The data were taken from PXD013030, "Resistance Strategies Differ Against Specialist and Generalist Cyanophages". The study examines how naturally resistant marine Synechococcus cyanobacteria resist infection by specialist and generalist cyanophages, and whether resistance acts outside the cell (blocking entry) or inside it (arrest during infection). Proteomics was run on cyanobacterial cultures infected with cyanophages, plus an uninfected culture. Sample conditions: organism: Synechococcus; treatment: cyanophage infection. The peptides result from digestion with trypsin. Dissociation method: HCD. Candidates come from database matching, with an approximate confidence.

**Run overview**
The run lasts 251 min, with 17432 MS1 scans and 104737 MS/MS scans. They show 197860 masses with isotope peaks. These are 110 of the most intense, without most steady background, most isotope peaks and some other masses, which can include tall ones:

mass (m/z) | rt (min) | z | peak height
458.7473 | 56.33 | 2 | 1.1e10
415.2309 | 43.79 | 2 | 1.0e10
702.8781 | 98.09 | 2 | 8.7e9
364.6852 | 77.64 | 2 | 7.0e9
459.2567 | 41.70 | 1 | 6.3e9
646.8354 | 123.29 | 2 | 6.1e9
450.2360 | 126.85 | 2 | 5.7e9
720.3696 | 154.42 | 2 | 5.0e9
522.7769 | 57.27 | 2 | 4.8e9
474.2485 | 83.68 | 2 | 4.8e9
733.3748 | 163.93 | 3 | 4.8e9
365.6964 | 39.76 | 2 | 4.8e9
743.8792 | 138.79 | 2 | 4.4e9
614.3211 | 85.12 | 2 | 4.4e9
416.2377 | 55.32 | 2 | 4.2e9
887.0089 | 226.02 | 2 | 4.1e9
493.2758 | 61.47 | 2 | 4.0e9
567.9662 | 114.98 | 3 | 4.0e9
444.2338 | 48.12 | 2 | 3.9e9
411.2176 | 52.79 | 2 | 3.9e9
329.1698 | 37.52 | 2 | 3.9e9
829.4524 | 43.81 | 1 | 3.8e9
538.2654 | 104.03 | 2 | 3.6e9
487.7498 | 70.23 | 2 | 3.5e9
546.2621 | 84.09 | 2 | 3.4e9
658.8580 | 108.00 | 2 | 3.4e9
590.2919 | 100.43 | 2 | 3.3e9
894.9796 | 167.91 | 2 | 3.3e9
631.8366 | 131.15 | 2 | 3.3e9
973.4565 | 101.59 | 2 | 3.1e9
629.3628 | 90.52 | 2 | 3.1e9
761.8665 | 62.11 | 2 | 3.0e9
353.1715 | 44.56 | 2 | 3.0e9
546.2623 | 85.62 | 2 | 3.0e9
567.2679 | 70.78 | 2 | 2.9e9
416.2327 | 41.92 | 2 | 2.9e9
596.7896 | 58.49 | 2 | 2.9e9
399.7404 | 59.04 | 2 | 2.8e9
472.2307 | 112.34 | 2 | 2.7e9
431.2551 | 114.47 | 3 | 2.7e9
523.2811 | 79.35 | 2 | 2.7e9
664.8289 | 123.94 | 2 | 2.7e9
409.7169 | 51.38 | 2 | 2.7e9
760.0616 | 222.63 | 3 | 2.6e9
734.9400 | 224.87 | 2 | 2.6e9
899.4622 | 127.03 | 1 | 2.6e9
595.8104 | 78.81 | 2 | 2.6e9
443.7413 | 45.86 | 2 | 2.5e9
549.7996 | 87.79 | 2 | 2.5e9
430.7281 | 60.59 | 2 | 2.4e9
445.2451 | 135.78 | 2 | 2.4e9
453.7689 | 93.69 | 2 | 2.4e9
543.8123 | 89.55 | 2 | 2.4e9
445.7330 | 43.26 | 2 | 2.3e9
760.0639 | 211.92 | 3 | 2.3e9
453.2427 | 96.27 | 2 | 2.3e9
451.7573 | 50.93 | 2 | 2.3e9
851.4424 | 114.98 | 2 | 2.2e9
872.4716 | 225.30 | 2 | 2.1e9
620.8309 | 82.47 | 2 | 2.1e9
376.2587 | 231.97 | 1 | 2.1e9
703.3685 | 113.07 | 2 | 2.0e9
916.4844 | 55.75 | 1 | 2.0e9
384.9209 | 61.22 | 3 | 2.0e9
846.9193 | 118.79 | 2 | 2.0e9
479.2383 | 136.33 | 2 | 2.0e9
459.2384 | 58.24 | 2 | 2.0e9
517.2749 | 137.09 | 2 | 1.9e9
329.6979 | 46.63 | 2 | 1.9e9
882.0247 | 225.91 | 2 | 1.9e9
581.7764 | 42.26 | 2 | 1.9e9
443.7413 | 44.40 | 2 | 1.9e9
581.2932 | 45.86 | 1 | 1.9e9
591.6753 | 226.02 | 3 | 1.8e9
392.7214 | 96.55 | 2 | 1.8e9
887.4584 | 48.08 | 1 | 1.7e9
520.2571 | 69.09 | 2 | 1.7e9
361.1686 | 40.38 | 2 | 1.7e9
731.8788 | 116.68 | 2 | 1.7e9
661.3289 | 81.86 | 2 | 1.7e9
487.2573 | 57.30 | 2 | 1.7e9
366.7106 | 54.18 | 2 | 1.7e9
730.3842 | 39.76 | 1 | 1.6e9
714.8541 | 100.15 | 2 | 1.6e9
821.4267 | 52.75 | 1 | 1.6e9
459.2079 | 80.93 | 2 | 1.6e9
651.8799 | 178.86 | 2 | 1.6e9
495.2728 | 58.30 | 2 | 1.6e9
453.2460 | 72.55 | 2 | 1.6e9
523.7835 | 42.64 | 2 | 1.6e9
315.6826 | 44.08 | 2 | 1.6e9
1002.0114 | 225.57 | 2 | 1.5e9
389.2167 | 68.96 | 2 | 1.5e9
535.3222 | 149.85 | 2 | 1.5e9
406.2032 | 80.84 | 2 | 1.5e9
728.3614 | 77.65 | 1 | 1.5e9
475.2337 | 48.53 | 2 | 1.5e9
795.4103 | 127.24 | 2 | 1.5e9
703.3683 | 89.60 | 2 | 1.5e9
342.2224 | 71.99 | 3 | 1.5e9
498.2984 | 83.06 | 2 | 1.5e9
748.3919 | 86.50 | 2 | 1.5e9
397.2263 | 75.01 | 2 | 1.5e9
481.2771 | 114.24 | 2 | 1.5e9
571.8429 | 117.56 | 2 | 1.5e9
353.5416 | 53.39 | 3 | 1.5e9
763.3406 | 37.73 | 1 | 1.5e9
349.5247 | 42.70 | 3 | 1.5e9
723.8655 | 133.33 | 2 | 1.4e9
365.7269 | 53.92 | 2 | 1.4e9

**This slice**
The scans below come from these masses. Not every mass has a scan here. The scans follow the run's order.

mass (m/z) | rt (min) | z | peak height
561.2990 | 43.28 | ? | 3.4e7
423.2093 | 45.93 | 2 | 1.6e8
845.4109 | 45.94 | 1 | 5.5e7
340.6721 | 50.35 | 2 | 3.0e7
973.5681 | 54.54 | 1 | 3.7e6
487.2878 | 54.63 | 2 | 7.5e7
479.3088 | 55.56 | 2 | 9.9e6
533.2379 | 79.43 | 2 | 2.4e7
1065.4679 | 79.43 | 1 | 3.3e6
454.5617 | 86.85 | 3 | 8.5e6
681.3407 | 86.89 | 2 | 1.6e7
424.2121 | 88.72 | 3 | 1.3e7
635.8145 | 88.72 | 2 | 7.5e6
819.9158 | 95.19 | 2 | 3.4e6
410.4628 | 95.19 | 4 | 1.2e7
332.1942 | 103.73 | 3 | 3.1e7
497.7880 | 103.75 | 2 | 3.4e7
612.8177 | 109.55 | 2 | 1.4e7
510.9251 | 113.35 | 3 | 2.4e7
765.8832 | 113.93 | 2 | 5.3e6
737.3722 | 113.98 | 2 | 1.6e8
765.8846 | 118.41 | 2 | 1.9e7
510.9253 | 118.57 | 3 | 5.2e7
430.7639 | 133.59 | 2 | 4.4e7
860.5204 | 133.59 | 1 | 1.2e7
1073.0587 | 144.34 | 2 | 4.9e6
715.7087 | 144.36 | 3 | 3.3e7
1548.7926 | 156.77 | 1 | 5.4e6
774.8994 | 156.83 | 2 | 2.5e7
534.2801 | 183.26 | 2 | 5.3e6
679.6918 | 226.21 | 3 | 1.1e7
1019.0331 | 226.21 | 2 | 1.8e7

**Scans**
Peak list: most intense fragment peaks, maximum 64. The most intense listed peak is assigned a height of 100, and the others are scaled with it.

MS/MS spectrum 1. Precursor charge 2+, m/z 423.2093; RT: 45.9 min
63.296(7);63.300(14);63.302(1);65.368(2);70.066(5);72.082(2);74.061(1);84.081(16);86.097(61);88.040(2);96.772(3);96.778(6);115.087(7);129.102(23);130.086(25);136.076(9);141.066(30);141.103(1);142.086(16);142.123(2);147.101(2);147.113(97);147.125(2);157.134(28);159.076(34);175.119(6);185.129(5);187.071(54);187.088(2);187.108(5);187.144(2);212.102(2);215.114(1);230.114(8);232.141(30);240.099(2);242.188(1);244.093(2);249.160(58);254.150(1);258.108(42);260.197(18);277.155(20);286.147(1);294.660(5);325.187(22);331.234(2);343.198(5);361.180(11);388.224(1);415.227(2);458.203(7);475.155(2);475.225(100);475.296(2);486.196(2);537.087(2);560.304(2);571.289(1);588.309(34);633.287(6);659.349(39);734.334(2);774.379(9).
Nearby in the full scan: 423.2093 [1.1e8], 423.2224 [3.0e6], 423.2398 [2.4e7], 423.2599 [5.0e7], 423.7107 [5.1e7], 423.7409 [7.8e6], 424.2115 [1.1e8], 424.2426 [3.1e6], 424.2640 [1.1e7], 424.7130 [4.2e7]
Proposed sequence: ADAINEGR - 99%
Annotation: 86.097 -> imm(L/I), 88.040 -> imm(D), 157.134 -> internal AI-CO, 159.076 -> a2, 175.119 -> y1, 185.129 -> internal AI, 187.071 -> b2, 215.114 -> y2-NH3, 230.114 -> a3, 232.141 -> y2, 240.099 -> b3-H2O, 244.093 -> internal NE, 258.108 -> b3, 286.147 -> y5-NH3^2+, 294.660 -> y5^2+, 361.180 -> y3, 458.203 -> y4-NH3, 475.225 -> y4, 571.289 -> y5-NH3, 588.309 -> y5, 659.349 -> y6, 774.379 -> y7

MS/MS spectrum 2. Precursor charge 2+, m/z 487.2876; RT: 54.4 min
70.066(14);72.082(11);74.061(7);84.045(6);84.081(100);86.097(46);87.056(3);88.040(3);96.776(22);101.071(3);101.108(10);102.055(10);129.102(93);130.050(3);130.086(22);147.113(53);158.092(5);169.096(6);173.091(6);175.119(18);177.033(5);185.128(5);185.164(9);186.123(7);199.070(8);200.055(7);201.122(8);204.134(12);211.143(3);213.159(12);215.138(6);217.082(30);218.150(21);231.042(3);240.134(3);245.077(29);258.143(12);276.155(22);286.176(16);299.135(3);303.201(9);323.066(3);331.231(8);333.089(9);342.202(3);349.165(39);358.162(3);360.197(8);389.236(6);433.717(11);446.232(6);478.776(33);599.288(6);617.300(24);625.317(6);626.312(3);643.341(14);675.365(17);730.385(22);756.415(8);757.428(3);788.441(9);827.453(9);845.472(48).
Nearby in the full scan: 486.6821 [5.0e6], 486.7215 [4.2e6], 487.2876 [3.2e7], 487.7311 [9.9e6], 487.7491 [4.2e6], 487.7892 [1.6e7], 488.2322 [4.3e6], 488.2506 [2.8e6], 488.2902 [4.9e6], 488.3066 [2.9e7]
Proposed sequence: KGLSQEIAK - 99%
Annotation: 84.045 -> imm(E-H2O), 84.081 -> imm(K-NH3), 86.097 -> imm(L/I), 101.071 -> imm(Q), 101.108 -> a1, 102.055 -> imm(E), 129.102 -> y1-H2O, 130.086 -> y1-NH3, 147.113 -> y1, 169.096 -> b2-NH3, 186.123 -> b2, 201.122 -> y2-NH3, 218.150 -> y2, 240.134 -> internal GLS-H2O, 258.143 -> internal GLS, 331.231 -> y3, 478.776 -> precursor-NH3^2+, 626.312 -> b6-NH3, 643.341 -> b6, 675.365 -> y6, 756.415 -> b7, 757.428 -> b7 iso1, 788.441 -> y7, 827.453 -> b8, 845.472 -> y8

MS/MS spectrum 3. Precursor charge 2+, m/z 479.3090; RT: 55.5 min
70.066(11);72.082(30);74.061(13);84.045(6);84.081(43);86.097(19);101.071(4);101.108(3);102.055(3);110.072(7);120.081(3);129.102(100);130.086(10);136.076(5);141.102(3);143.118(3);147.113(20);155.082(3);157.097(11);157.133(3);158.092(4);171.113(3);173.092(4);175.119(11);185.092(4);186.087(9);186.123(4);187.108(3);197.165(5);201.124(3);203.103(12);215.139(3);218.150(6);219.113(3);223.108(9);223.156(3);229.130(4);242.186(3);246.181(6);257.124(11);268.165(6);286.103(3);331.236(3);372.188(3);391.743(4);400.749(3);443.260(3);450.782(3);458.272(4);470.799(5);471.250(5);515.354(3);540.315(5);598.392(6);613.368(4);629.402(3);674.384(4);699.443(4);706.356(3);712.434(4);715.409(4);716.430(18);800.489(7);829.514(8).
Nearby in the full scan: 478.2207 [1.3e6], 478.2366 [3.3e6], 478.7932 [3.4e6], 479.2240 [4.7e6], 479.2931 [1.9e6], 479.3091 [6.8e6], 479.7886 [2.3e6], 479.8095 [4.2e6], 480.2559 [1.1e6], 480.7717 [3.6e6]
Proposed sequence: KLSGGVAVVK - 99%
Annotation: 72.082 -> imm(V), 84.081 -> imm(K-NH3), 86.097 -> imm(L/I), 101.108 -> a1, 129.102 -> y1-H2O, 130.086 -> y1-NH3, 147.113 -> y1, 242.186 -> b2, 246.181 -> y2, 443.260 -> b5, 470.799 -> precursor-NH3^2+, 515.354 -> y5, 613.368 -> b7, 629.402 -> y7, 712.434 -> b8, 716.430 -> y8, 829.514 -> y9

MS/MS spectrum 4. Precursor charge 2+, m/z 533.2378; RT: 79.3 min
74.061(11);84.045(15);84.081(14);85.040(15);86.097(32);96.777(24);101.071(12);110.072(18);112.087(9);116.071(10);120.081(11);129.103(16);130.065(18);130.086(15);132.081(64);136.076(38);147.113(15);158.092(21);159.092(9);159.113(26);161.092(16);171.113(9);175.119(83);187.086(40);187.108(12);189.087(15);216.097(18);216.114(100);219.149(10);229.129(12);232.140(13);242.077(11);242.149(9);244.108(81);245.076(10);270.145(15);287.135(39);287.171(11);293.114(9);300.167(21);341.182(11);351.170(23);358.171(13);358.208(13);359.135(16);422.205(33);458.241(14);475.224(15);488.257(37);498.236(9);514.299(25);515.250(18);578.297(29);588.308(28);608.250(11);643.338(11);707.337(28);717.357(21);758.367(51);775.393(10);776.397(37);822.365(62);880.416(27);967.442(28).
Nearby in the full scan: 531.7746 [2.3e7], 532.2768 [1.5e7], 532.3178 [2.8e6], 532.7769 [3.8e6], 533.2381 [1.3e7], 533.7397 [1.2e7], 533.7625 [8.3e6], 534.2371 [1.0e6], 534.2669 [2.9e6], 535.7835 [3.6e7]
Proposed sequence: GWDEGVAGM(+15.99)K - 99%
Annotation: 84.045 -> imm(E-H2O), 84.081 -> imm(K-NH3), 129.103 -> y1-H2O, 130.086 -> y1-NH3, 147.113 -> y1, 159.092 -> imm(W), 216.114 -> a2, 244.108 -> b2, 287.171 -> y3-CH4SO, 351.170 -> y3, 358.208 -> y4-CH4SO, 359.135 -> b3, 422.205 -> y4, 514.299 -> y6-CH4SO, 578.297 -> y6, 643.338 -> y7-CH4SO, 707.337 -> y7, 758.367 -> y8-CH4SO, 822.365 -> y8

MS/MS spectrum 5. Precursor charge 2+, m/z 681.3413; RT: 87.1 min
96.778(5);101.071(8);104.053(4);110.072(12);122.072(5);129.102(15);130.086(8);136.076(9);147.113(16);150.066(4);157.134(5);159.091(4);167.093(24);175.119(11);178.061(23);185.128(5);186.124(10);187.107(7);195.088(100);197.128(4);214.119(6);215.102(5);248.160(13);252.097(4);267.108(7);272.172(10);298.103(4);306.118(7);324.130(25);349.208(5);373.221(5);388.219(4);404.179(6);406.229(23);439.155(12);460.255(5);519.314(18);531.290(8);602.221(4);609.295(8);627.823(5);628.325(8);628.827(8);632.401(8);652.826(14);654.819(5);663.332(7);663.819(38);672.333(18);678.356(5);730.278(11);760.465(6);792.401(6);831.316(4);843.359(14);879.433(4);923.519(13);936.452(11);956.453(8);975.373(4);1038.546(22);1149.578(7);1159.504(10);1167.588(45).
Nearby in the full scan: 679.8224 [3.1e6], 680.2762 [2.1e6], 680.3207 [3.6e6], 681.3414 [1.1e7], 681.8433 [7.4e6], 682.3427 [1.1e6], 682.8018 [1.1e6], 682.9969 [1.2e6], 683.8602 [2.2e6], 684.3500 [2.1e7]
Proposed sequence: GHEDYQILGTTK - 99%
Annotation: 101.071 -> imm(Q), 110.072 -> imm(H), 129.102 -> y1-H2O, 130.086 -> y1-NH3, 136.076 -> imm(Y), 147.113 -> y1, 167.093 -> a2, 195.088 -> b2, 248.160 -> y2, 267.108 -> internal HE, 306.118 -> b3-H2O, 324.130 -> b3, 349.208 -> y3, 388.219 -> y4-H2O, 406.229 -> y4, 439.155 -> b4, 519.314 -> y5, 602.221 -> b5, 632.401 -> y6, 652.826 -> y11^2+, 672.333 -> precursor-H2O^2+, 730.278 -> b6, 843.359 -> b7, 923.519 -> y8, 956.453 -> b8, 1038.546 -> y9, 1149.578 -> y10-H2O, 1167.588 -> y10

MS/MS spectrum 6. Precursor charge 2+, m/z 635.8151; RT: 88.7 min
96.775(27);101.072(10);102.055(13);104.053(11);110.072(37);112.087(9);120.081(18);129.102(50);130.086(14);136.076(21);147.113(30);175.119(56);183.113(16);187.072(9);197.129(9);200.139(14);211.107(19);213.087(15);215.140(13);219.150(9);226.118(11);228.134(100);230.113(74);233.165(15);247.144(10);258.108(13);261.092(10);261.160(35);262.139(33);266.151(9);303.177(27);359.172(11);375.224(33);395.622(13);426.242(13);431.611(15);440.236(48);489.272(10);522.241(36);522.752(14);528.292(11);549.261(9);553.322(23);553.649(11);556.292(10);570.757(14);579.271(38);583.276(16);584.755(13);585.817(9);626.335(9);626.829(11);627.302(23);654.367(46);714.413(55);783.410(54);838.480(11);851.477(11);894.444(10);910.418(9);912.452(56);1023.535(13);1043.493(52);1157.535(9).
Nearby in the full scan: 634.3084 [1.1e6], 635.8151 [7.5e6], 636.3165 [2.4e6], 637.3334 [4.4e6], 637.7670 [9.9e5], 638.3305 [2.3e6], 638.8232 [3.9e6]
Proposed sequence: LNMEETLHQR - 99%
Annotation: 101.072 -> imm(Q), 102.055 -> imm(E), 104.053 -> imm(M), 110.072 -> imm(H), 112.087 -> imm(R-NH3), 175.119 -> y1, 197.129 -> internal TL-H2O, 200.139 -> a2, 211.107 -> b2-NH3, 215.140 -> internal TL, 228.134 -> b2, 261.092 -> internal ME, 303.177 -> y2, 359.172 -> b3, 440.236 -> y3, 553.322 -> y4, 570.757 -> y9-NH3^2+, 579.271 -> y9^2+, 627.302 -> precursor-NH3^2+, 654.367 -> y5, 783.410 -> y6, 894.444 -> y7-H2O, 912.452 -> y7, 1043.493 -> y8, 1157.535 -> y9

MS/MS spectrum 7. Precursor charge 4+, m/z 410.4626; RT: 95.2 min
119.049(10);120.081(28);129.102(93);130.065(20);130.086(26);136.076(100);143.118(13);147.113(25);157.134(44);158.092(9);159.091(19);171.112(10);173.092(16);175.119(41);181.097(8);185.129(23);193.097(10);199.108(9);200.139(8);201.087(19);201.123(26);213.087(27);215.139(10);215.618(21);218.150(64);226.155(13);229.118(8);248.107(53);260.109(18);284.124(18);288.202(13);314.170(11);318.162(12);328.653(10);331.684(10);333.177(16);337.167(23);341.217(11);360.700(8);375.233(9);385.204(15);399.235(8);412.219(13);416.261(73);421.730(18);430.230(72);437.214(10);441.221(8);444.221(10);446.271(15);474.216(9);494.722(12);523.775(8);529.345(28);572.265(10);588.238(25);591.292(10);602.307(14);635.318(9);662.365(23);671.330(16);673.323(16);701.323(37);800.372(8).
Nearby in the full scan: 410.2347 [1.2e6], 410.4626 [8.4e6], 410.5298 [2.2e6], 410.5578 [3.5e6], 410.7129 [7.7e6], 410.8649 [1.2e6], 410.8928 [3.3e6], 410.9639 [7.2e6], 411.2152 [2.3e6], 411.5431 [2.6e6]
Proposed sequence: AKPDIHPTWYPDAK - 85%
Annotation: 129.102 -> y1-H2O, 130.086 -> y1-NH3, 136.076 -> imm(Y), 147.113 -> y1, 159.091 -> imm(W), 200.139 -> b2, 201.123 -> y2-NH3, 215.618 -> y4^2+, 218.150 -> y2, 284.124 -> internal PDA, 331.684 -> b6^2+, 333.177 -> y3, 412.219 -> b4, 421.730 -> b8-H2O^2+, 430.230 -> y4, 523.775 -> b9^2+, 662.365 -> b6

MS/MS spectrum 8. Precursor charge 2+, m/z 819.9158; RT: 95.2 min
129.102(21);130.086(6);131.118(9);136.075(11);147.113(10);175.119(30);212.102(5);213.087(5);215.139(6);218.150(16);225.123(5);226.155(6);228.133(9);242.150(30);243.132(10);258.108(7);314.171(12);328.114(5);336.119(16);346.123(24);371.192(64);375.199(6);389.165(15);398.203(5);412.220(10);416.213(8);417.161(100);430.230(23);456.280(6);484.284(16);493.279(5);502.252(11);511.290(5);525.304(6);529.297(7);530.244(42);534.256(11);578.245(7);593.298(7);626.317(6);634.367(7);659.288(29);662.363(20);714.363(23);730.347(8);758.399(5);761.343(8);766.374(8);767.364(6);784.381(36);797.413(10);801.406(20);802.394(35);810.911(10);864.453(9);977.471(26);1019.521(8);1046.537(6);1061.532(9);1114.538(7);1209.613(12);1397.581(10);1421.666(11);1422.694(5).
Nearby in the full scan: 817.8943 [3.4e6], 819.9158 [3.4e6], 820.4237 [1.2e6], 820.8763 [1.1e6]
Same neutral mass as scan 7, in a different charge state and at about the same time. Shared peaks include that scan's b4, b6, y1, y2 and y4.
Proposed sequence: AKPDIHPTWYPDAK - 70% or PKADIHPTWYPDAK - 20%
Annotation (first sequence): 129.102 -> y1-H2O, 130.086 -> y1-NH3, 136.075 -> imm(Y), 147.113 -> y1, 218.150 -> y2, 412.220 -> b4, 430.230 -> y4, 525.304 -> b5, 593.298 -> y5, 634.367 -> a6, 662.363 -> b6, 810.911 -> precursor-H2O^2+, 977.471 -> y8, 1046.537 -> b9, 1114.538 -> y9, 1209.613 -> b10, 1421.666 -> b12

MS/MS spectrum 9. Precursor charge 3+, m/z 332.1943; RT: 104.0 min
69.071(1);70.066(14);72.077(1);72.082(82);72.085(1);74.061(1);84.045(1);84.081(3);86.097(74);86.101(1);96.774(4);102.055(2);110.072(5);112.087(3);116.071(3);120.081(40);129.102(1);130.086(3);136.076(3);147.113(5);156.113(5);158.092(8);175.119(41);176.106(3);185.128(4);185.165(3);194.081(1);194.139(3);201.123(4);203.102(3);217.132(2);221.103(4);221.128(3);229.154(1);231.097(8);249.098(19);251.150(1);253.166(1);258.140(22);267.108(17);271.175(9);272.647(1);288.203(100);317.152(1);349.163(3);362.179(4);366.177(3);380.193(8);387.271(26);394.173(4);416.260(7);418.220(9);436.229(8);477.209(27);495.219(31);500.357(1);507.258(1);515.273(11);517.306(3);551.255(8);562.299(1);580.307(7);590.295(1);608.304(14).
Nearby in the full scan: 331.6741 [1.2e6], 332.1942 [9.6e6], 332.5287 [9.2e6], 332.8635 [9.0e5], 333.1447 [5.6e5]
Proposed sequence: YAYPIVLR - 95%
Annotation: 70.066 -> imm(P), 72.082 -> imm(V), 86.097 -> imm(L/I), 112.087 -> imm(R-NH3), 136.076 -> imm(Y), 158.092 -> y1-NH3, 175.119 -> y1, 194.139 -> y3^2+, 271.175 -> y2-NH3, 288.203 -> y2, 387.271 -> y3, 416.260 -> y7^2+, 477.209 -> b4-H2O, 495.219 -> b4, 500.357 -> y4, 580.307 -> a5, 590.295 -> b5-H2O, 608.304 -> b5

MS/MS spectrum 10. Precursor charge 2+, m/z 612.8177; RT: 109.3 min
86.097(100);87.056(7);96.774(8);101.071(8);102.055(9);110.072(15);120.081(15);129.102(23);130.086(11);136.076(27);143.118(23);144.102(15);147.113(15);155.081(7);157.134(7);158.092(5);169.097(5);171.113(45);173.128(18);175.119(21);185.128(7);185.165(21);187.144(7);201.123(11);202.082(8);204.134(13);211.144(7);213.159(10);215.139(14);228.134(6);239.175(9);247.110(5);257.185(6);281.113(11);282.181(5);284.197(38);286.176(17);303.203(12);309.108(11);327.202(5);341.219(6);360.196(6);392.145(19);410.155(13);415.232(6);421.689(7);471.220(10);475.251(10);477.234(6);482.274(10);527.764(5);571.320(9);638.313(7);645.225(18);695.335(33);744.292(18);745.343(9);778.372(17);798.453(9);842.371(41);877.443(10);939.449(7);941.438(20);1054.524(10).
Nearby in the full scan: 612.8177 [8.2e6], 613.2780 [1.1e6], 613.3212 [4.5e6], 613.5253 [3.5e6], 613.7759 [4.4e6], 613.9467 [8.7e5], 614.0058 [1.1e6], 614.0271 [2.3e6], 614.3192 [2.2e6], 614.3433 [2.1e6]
Proposed sequence: VALVM(+15.99)GYGDVGK - 99%
Annotation: 86.097 -> imm(L/I), 129.102 -> y1-H2O, 130.086 -> y1-NH3, 136.076 -> imm(Y), 143.118 -> a2, 147.113 -> y1, 157.134 -> internal AL-CO, 171.113 -> b2, 185.128 -> internal AL, 185.165 -> internal LV-CO, 204.134 -> y2, 213.159 -> internal LV, 247.110 -> internal VM(+15.99), 284.197 -> b3, 286.176 -> y3-NH3, 303.203 -> y3, 360.196 -> internal LVM(+15.99), 421.689 -> y8^2+, 471.220 -> y9^2+, 475.251 -> y5, 527.764 -> y10^2+, 638.313 -> y6, 695.335 -> y7, 778.372 -> y8-CH4SO, 842.371 -> y8, 877.443 -> y9-CH4SO, 941.438 -> y9, 1054.524 -> y10

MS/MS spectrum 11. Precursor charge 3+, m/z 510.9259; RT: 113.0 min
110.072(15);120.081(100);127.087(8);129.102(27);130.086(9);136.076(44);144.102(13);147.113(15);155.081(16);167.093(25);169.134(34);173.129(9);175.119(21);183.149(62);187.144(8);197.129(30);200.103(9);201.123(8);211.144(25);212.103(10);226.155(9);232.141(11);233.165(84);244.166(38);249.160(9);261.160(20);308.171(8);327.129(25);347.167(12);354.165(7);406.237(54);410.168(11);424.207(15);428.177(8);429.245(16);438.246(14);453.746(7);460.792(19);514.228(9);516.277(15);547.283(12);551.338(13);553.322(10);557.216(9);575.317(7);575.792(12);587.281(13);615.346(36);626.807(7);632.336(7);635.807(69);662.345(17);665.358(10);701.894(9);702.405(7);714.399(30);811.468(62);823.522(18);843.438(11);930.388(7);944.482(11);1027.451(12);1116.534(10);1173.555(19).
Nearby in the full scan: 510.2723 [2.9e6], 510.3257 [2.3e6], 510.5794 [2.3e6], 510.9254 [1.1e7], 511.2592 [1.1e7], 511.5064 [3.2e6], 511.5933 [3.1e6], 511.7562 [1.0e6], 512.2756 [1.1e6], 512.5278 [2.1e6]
Proposed sequence: IFPGGDTEYLH(+57.02)PK - 90%
Annotation: 110.072 -> imm(H), 120.081 -> imm(F), 127.087 -> internal PG-CO, 129.102 -> y1-H2O, 130.086 -> y1-NH3, 136.076 -> imm(Y), 147.113 -> y1, 155.081 -> internal PG, 212.103 -> internal PGG, 226.155 -> y2-H2O, 233.165 -> a2, 244.166 -> y2, 261.160 -> b2, 308.171 -> internal LH(+57.02), 327.129 -> internal PGGD, 424.207 -> y11^3+, 428.177 -> internal PGGDT, 438.246 -> y3, 557.216 -> internal PGGDTE, 587.281 -> b6, 626.807 -> y11-H2O^2+, 635.807 -> y11^2+, 714.399 -> y5, 843.438 -> y6, 944.482 -> y7, 1116.534 -> y9, 1173.555 -> y10

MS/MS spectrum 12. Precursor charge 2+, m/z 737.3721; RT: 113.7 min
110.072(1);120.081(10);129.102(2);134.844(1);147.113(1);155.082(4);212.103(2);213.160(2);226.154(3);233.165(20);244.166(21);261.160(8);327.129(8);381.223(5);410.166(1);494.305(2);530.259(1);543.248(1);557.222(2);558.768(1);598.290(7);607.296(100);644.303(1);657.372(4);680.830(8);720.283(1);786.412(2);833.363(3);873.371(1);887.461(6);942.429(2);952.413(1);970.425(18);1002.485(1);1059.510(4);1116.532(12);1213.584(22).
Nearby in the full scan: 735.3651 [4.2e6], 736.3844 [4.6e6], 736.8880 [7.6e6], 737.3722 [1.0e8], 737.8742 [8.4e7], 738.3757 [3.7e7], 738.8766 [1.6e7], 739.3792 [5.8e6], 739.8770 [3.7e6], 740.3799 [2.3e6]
Against scan 11, the neutral mass is about 57.03 Da lighter. Recurring here: scan 11's b2, y1 and y2. Moved by the same mass: that scan's y3 to 381.223, y5 to 657.372, y6 to 786.412, y7 to 887.461, y9 to 1059.510.
Proposed sequence: IFPGGDTEYLHPK - 99%
Annotation: 110.072 -> imm(H), 120.081 -> imm(F), 129.102 -> y1-H2O, 147.113 -> y1, 155.082 -> internal PG, 212.103 -> internal PGG, 226.154 -> y2-H2O, 233.165 -> a2, 244.166 -> y2, 261.160 -> b2, 327.129 -> internal PGGD, 381.223 -> y3, 494.305 -> y4, 530.259 -> y9^2+, 543.248 -> internal EYLH, 557.222 -> internal PGGDTE, 558.768 -> y10^2+, 598.290 -> y11-H2O^2+, 607.296 -> y11^2+, 657.372 -> y5, 680.830 -> y12^2+, 786.412 -> y6, 887.461 -> y7, 1002.485 -> y8, 1059.510 -> y9, 1116.532 -> y10, 1213.584 -> y11

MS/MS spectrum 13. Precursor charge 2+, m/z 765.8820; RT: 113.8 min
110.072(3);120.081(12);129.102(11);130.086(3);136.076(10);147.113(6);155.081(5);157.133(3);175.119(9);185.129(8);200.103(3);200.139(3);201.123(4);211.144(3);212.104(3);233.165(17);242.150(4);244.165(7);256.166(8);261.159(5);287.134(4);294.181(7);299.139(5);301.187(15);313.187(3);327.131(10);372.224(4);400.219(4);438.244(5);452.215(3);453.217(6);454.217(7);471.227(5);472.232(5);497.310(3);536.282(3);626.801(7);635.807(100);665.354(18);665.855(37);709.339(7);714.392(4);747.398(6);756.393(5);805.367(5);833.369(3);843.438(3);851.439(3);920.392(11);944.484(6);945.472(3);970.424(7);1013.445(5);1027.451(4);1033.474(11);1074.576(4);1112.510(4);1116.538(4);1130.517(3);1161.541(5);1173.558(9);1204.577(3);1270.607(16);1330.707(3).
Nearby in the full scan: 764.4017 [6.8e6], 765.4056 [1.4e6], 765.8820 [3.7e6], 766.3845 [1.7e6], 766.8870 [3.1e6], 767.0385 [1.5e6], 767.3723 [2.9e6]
The same neutral mass as scan 11, at another charge. The peaks in common include that scan's y2, y3, y5, y6, y7, y9, y10 and y11^2+.
Proposed sequence: IFPGGDTEYLH(+57.02)PK - 65%
Annotation: 110.072 -> imm(H), 120.081 -> imm(F), 129.102 -> y1-H2O, 130.086 -> y1-NH3, 136.076 -> imm(Y), 147.113 -> y1, 155.081 -> internal PG, 212.104 -> internal PGG, 233.165 -> a2, 244.165 -> y2, 261.159 -> b2, 327.131 -> internal PGGD, 438.244 -> y3, 626.801 -> y11-H2O^2+, 635.807 -> y11^2+, 709.339 -> y12^2+, 714.392 -> y5, 843.438 -> y6, 944.484 -> y7, 945.472 -> y7 iso1, 1116.538 -> y9, 1173.558 -> y10, 1270.607 -> y11

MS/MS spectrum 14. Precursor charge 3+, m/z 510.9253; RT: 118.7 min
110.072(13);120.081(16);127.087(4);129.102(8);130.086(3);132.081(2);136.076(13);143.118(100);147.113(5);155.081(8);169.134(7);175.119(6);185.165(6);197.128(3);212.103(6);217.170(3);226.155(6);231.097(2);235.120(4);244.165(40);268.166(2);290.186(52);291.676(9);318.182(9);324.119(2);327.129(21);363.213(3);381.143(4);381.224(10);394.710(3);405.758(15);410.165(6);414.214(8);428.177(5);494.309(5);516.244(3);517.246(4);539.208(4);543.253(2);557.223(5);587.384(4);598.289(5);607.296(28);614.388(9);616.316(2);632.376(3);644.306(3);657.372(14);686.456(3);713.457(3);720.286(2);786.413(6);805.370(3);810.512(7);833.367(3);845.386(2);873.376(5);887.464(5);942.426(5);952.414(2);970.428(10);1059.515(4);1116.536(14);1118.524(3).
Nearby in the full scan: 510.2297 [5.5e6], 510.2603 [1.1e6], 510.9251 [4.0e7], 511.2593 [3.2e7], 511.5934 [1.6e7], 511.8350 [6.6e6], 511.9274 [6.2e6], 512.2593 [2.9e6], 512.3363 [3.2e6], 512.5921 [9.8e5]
Compared with scan 12, this peptide measures about 57.02 Da heavier. The peaks in common include scan 12's y3, y4, y5, y6, y7, y9, y10 and y11^2+. Moved by the same mass: scan 12's b2 to 318.182.
Proposed sequence: (+57.02)-IFPGGDTEYLHPK - 70%
Annotation: 110.072 -> imm(H), 120.081 -> imm(F), 127.087 -> internal PG-CO, 129.102 -> y1-H2O, 130.086 -> y1-NH3, 136.076 -> imm(Y), 143.118 -> a1, 147.113 -> y1, 155.081 -> internal PG, 212.103 -> internal PGG, 226.155 -> y2-H2O, 231.097 -> internal TE, 235.120 -> internal HP, 244.165 -> y2, 290.186 -> a2, 318.182 -> b2, 327.129 -> internal PGGD, 363.213 -> y3-H2O, 381.224 -> y3, 414.214 -> internal YLH, 428.177 -> internal PGGDT, 494.309 -> y4, 543.253 -> internal EYLH, 557.223 -> internal PGGDTE, 598.289 -> y11-H2O^2+, 607.296 -> y11^2+, 616.316 -> a6, 644.306 -> b6, 657.372 -> y5, 786.413 -> y6, 887.464 -> y7, 1059.515 -> y9, 1116.536 -> y10

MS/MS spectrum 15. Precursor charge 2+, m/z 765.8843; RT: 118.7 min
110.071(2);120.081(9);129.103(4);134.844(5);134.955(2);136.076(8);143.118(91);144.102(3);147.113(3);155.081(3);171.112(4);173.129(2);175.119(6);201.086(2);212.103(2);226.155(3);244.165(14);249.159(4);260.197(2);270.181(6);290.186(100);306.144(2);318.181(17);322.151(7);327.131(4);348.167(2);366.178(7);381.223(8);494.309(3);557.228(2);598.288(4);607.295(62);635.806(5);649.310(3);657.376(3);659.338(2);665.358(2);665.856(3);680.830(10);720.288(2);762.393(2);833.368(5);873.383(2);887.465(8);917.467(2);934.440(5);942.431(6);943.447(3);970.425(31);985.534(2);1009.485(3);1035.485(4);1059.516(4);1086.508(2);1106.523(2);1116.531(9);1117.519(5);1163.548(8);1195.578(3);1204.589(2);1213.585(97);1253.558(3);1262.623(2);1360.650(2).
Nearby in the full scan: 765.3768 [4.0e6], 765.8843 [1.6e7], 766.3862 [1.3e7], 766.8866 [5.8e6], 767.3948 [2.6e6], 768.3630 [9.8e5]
Relative to scan 12, the neutral mass is about 57.02 Da heavier. Recurring here: scan 12's y4, y5, y7, y9, y10, y11, y11^2+ and y12^2+. Shifted by that mass: that scan's b2 to 318.181.
Proposed sequence: (+57.02)-IFPGGDTEYLHPK - 85%
Annotation: 110.071 -> imm(H), 120.081 -> imm(F), 129.103 -> y1-H2O, 136.076 -> imm(Y), 143.118 -> a1, 147.113 -> y1, 155.081 -> internal PG, 171.112 -> b1, 212.103 -> internal PGG, 226.155 -> y2-H2O, 244.165 -> y2, 290.186 -> a2, 318.181 -> b2, 327.131 -> internal PGGD, 381.223 -> y3, 494.309 -> y4, 557.228 -> internal PGGDTE, 598.288 -> y11-H2O^2+, 607.295 -> y11^2+, 657.376 -> y5, 680.830 -> y12^2+, 887.465 -> y7, 1059.516 -> y9, 1116.531 -> y10, 1117.519 -> y10 iso1, 1195.578 -> y11-H2O, 1213.585 -> y11, 1360.650 -> y12

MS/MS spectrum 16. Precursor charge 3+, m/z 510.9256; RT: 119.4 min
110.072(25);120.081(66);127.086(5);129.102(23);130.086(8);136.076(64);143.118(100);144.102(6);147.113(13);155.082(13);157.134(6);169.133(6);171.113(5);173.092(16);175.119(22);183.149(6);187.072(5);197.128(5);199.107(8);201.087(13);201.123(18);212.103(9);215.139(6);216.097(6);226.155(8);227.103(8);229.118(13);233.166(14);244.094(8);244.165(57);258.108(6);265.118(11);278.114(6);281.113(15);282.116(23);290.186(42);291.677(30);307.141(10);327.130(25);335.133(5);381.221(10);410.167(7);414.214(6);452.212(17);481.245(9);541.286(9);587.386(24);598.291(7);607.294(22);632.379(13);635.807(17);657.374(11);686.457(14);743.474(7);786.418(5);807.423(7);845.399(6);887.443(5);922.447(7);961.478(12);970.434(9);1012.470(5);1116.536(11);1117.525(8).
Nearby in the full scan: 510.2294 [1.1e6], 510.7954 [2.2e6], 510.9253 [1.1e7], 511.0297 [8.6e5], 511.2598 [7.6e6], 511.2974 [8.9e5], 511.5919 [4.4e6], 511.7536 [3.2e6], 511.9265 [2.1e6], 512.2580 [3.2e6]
Same neutral mass as scan 15, in a different charge state. Recurring here: that scan's b1, y1, y2, y3, y5, y10 and y11^2+.
Proposed sequence: (+57.02)-IFPGGDTEYLHPK - 75%
Annotation: 110.072 -> imm(H), 120.081 -> imm(F), 127.086 -> internal PG-CO, 129.102 -> y1-H2O, 130.086 -> y1-NH3, 136.076 -> imm(Y), 143.118 -> a1, 147.113 -> y1, 155.082 -> internal PG, 171.113 -> b1, 212.103 -> internal PGG, 226.155 -> y2-H2O, 244.165 -> y2, 290.186 -> a2, 327.130 -> internal PGGD, 381.221 -> y3, 414.214 -> internal YLH, 598.291 -> y11-H2O^2+, 607.294 -> y11^2+, 657.374 -> y5, 786.418 -> y6, 887.443 -> y7, 1116.536 -> y10, 1117.525 -> y10 iso1

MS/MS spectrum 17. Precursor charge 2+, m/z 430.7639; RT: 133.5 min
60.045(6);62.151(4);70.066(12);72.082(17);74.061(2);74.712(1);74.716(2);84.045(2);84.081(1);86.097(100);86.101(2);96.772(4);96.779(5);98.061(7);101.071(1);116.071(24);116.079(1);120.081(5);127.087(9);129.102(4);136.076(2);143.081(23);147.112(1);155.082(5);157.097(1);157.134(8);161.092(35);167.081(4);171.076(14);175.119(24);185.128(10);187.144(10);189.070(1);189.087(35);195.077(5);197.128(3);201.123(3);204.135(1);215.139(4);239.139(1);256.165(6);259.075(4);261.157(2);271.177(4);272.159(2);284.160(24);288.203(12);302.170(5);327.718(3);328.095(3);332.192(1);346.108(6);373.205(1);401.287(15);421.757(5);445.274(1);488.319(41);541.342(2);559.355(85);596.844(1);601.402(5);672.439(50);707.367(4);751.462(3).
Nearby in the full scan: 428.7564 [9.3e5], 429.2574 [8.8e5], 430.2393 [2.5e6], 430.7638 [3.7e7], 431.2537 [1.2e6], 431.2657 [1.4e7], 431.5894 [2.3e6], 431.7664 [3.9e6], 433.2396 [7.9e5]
Proposed sequence: TSASLLLR - 95%
Annotation: 60.045 -> imm(S), 74.061 -> a1, 86.097 -> imm(L/I), 161.092 -> a2, 171.076 -> b2-H2O, 175.119 -> y1, 189.087 -> b2, 201.123 -> internal SL, 271.177 -> y2-NH3, 272.159 -> internal ASL, 288.203 -> y2, 327.718 -> y6-H2O^2+, 401.287 -> y3, 421.757 -> precursor-H2O^2+, 601.402 -> y5, 672.439 -> y6

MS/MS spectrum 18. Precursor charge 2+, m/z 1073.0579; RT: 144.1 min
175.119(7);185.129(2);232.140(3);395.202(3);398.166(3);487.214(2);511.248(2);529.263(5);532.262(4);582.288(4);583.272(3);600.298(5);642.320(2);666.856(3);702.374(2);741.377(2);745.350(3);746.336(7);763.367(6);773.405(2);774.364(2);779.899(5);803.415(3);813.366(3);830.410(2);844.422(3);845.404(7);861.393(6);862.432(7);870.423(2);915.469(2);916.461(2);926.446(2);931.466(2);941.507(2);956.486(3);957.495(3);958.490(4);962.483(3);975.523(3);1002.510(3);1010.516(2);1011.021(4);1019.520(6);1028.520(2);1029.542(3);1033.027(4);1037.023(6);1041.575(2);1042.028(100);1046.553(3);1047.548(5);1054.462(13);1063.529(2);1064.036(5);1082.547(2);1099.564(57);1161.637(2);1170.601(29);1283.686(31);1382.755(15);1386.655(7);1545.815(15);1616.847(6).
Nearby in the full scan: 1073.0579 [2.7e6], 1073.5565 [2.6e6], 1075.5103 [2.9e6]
Proposed sequence: AIENTAYIIAPAQTGVHYGR - 90%
Annotation: 175.119 -> y1, 185.129 -> b2, 232.140 -> y2, 395.202 -> y3, 511.248 -> b5-H2O, 529.263 -> b5, 532.262 -> y4, 582.288 -> b6-H2O, 583.272 -> b6-NH3, 600.298 -> b6, 745.350 -> b7-H2O, 746.336 -> b7-NH3, 763.367 -> b7, 773.405 -> y14^2+, 916.461 -> y17^2+, 957.495 -> b18^2+, 1028.520 -> y19-H2O^2+, 1064.036 -> precursor-H2O^2+, 1382.755 -> y13, 1545.815 -> y14, 1616.847 -> y15

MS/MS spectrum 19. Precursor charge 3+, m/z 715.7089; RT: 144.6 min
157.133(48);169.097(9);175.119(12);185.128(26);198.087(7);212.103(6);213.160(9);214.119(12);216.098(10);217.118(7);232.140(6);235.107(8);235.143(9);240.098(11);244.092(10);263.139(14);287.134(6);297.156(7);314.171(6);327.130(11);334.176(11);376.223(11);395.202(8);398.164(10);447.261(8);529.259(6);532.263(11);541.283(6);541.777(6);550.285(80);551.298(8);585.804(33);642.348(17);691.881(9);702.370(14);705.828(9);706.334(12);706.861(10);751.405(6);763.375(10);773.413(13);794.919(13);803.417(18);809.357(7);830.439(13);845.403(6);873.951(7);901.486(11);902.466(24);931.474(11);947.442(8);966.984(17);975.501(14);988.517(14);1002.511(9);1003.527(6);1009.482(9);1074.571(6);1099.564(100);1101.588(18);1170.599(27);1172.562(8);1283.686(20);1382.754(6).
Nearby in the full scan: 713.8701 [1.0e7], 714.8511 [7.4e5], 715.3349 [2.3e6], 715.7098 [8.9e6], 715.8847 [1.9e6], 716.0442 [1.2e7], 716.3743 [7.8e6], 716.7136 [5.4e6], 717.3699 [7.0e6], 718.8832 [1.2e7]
Same neutral mass as scan 18, at another charge. Recurring here: scan 18's b2, b5, y1, y2, y3, y4, y13 and y14^2+.
Proposed sequence: AIENTAYIIAPAQTGVHYGR - 95%
Annotation: 157.133 -> a2, 175.119 -> y1, 185.128 -> b2, 232.140 -> y2, 314.171 -> b3, 395.202 -> y3, 529.259 -> b5, 532.263 -> y4, 691.881 -> y13^2+, 773.413 -> y14^2+, 1382.754 -> y13

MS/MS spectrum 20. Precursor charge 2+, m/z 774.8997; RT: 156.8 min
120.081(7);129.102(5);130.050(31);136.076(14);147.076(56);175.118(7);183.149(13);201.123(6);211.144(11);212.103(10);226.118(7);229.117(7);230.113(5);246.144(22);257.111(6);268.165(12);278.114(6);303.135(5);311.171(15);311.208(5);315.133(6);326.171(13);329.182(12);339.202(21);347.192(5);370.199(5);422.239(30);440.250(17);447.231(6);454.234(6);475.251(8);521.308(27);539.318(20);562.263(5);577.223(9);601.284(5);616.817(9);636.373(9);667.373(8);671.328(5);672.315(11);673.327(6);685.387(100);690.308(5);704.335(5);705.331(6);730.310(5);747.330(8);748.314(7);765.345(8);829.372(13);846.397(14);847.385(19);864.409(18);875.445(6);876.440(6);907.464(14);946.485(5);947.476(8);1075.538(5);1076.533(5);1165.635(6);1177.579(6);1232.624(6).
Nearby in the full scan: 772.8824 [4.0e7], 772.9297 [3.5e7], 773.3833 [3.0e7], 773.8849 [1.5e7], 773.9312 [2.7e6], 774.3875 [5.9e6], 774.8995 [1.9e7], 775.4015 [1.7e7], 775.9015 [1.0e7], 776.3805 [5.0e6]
Proposed sequence: ETYNSLGVPIGATVQ - 90%
Annotation: 130.050 -> y1-NH3, 136.076 -> imm(Y), 147.076 -> y1, 183.149 -> internal PI-CO, 201.123 -> internal SL, 211.144 -> internal PI, 212.103 -> internal GAT-H2O, 229.117 -> y2-NH3, 230.113 -> internal GAT, 246.144 -> y2, 268.165 -> internal PIG, 278.114 -> internal YN, 329.182 -> y3-H2O, 339.202 -> internal PIGA, 347.192 -> y3, 440.250 -> internal PIGAT, 475.251 -> y5, 539.318 -> internal PIGATV, 577.223 -> b5-H2O, 667.373 -> y7-H2O, 685.387 -> y7, 690.308 -> b6-H2O, 747.330 -> b7-H2O, 748.314 -> b7-NH3, 765.345 -> b7, 846.397 -> b8-H2O, 847.385 -> b8-NH3, 864.409 -> b8

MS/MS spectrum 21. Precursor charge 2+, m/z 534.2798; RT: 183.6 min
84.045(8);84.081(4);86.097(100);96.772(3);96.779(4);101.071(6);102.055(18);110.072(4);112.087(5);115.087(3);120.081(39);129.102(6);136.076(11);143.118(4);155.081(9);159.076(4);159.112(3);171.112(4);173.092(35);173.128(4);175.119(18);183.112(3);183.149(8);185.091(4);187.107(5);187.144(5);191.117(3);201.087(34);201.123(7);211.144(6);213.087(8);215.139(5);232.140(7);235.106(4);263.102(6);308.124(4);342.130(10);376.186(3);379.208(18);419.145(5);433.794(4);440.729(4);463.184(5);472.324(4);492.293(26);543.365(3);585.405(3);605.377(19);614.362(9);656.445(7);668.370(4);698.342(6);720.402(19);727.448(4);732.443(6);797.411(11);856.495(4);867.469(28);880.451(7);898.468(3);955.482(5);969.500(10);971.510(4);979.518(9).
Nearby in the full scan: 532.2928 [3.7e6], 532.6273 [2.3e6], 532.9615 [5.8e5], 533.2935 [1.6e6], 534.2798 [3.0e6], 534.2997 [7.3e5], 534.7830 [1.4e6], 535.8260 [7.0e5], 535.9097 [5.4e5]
Proposed sequence: AEFDILFGR - 98%
Annotation: 84.045 -> imm(E-H2O), 86.097 -> imm(L/I), 102.055 -> imm(E), 112.087 -> imm(R-NH3), 120.081 -> imm(F), 173.092 -> a2, 175.119 -> y1, 201.087 -> b2, 232.140 -> y2, 235.106 -> internal FD-CO, 263.102 -> internal FD, 376.186 -> internal FDI, 379.208 -> y3, 463.184 -> b4, 492.293 -> y4, 605.377 -> y5, 720.402 -> y6, 867.469 -> y7

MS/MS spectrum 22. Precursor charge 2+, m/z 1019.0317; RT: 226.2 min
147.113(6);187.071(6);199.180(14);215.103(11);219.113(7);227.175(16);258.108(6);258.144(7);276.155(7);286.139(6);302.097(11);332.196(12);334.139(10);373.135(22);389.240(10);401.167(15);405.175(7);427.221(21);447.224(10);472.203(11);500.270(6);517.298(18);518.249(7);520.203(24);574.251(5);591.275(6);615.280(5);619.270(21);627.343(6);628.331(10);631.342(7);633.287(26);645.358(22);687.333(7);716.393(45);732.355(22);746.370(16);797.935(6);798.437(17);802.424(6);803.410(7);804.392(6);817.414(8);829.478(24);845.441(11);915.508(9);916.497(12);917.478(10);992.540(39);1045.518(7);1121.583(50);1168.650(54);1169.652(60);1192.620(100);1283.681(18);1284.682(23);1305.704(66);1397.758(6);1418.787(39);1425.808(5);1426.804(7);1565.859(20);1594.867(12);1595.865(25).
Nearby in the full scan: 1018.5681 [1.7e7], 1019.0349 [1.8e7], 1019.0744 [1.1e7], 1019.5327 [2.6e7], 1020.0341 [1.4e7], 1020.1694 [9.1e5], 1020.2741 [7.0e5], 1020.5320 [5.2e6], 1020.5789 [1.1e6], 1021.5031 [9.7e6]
Proposed sequence: VDADAFLLAEYIAQQLEK - 99%
Annotation: 147.113 -> y1, 187.071 -> internal DA, 199.180 -> internal LL-CO, 215.103 -> b2, 219.113 -> internal AF, 227.175 -> internal LL, 258.108 -> internal ADA, 258.144 -> a3, 276.155 -> y2, 286.139 -> b3, 302.097 -> internal DAD, 332.196 -> internal AFL, 334.139 -> internal DAF, 373.135 -> internal DADA, 389.240 -> y3, 401.167 -> b4, 405.175 -> internal ADAF, 447.224 -> internal DAFL, 472.203 -> b5, 500.270 -> y4-NH3, 517.298 -> y4, 591.275 -> a6, 619.270 -> b6, 627.343 -> y5-H2O, 628.331 -> y5-NH3, 645.358 -> y5, 716.393 -> y6, 732.355 -> b7, 829.478 -> y7, 845.441 -> b8, 992.540 -> y8, 1045.518 -> b10, 1121.583 -> y9, 1192.620 -> y10, 1305.704 -> y11, 1418.787 -> y12, 1565.859 -> y13

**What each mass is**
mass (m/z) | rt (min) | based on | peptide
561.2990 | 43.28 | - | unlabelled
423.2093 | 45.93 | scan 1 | ADAINEGR
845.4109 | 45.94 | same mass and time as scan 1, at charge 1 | ADAINEGR
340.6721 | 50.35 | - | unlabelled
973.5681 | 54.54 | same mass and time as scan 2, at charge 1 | KGLSQEIAK
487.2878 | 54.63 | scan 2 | KGLSQEIAK
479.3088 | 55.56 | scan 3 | KLSGGVAVVK
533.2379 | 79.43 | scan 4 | GWDEGVAGM(+15.99)K
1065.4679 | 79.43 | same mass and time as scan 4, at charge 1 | GWDEGVAGM(+15.99)K
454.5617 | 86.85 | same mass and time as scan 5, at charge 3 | GHEDYQILGTTK
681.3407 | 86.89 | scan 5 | GHEDYQILGTTK
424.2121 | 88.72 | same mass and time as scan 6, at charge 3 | LNMEETLHQR
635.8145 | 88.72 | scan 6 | LNMEETLHQR
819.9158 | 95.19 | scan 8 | AKPDIHPTWYPDAK (uncertain)
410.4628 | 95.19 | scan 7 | AKPDIHPTWYPDAK
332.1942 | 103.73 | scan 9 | YAYPIVLR
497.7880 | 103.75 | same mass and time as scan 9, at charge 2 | YAYPIVLR
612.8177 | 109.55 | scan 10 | VALVM(+15.99)GYGDVGK
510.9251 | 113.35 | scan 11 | IFPGGDTEYLH(+57.02)PK
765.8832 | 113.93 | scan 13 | IFPGGDTEYLH(+57.02)PK (uncertain)
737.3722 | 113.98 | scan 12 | IFPGGDTEYLHPK
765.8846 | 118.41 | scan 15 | (+57.02)-IFPGGDTEYLHPK
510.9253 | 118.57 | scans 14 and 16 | (+57.02)-IFPGGDTEYLHPK (uncertain)
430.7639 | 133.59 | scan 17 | TSASLLLR
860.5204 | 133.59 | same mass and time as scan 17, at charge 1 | TSASLLLR
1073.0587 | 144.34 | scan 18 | AIENTAYIIAPAQTGVHYGR
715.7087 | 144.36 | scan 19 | AIENTAYIIAPAQTGVHYGR
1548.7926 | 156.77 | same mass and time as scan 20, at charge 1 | ETYNSLGVPIGATVQ
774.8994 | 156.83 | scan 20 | ETYNSLGVPIGATVQ
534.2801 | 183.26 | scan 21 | AEFDILFGR
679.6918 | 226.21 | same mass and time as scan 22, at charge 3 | VDADAFLLAEYIAQQLEK
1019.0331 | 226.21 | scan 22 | VDADAFLLAEYIAQQLEK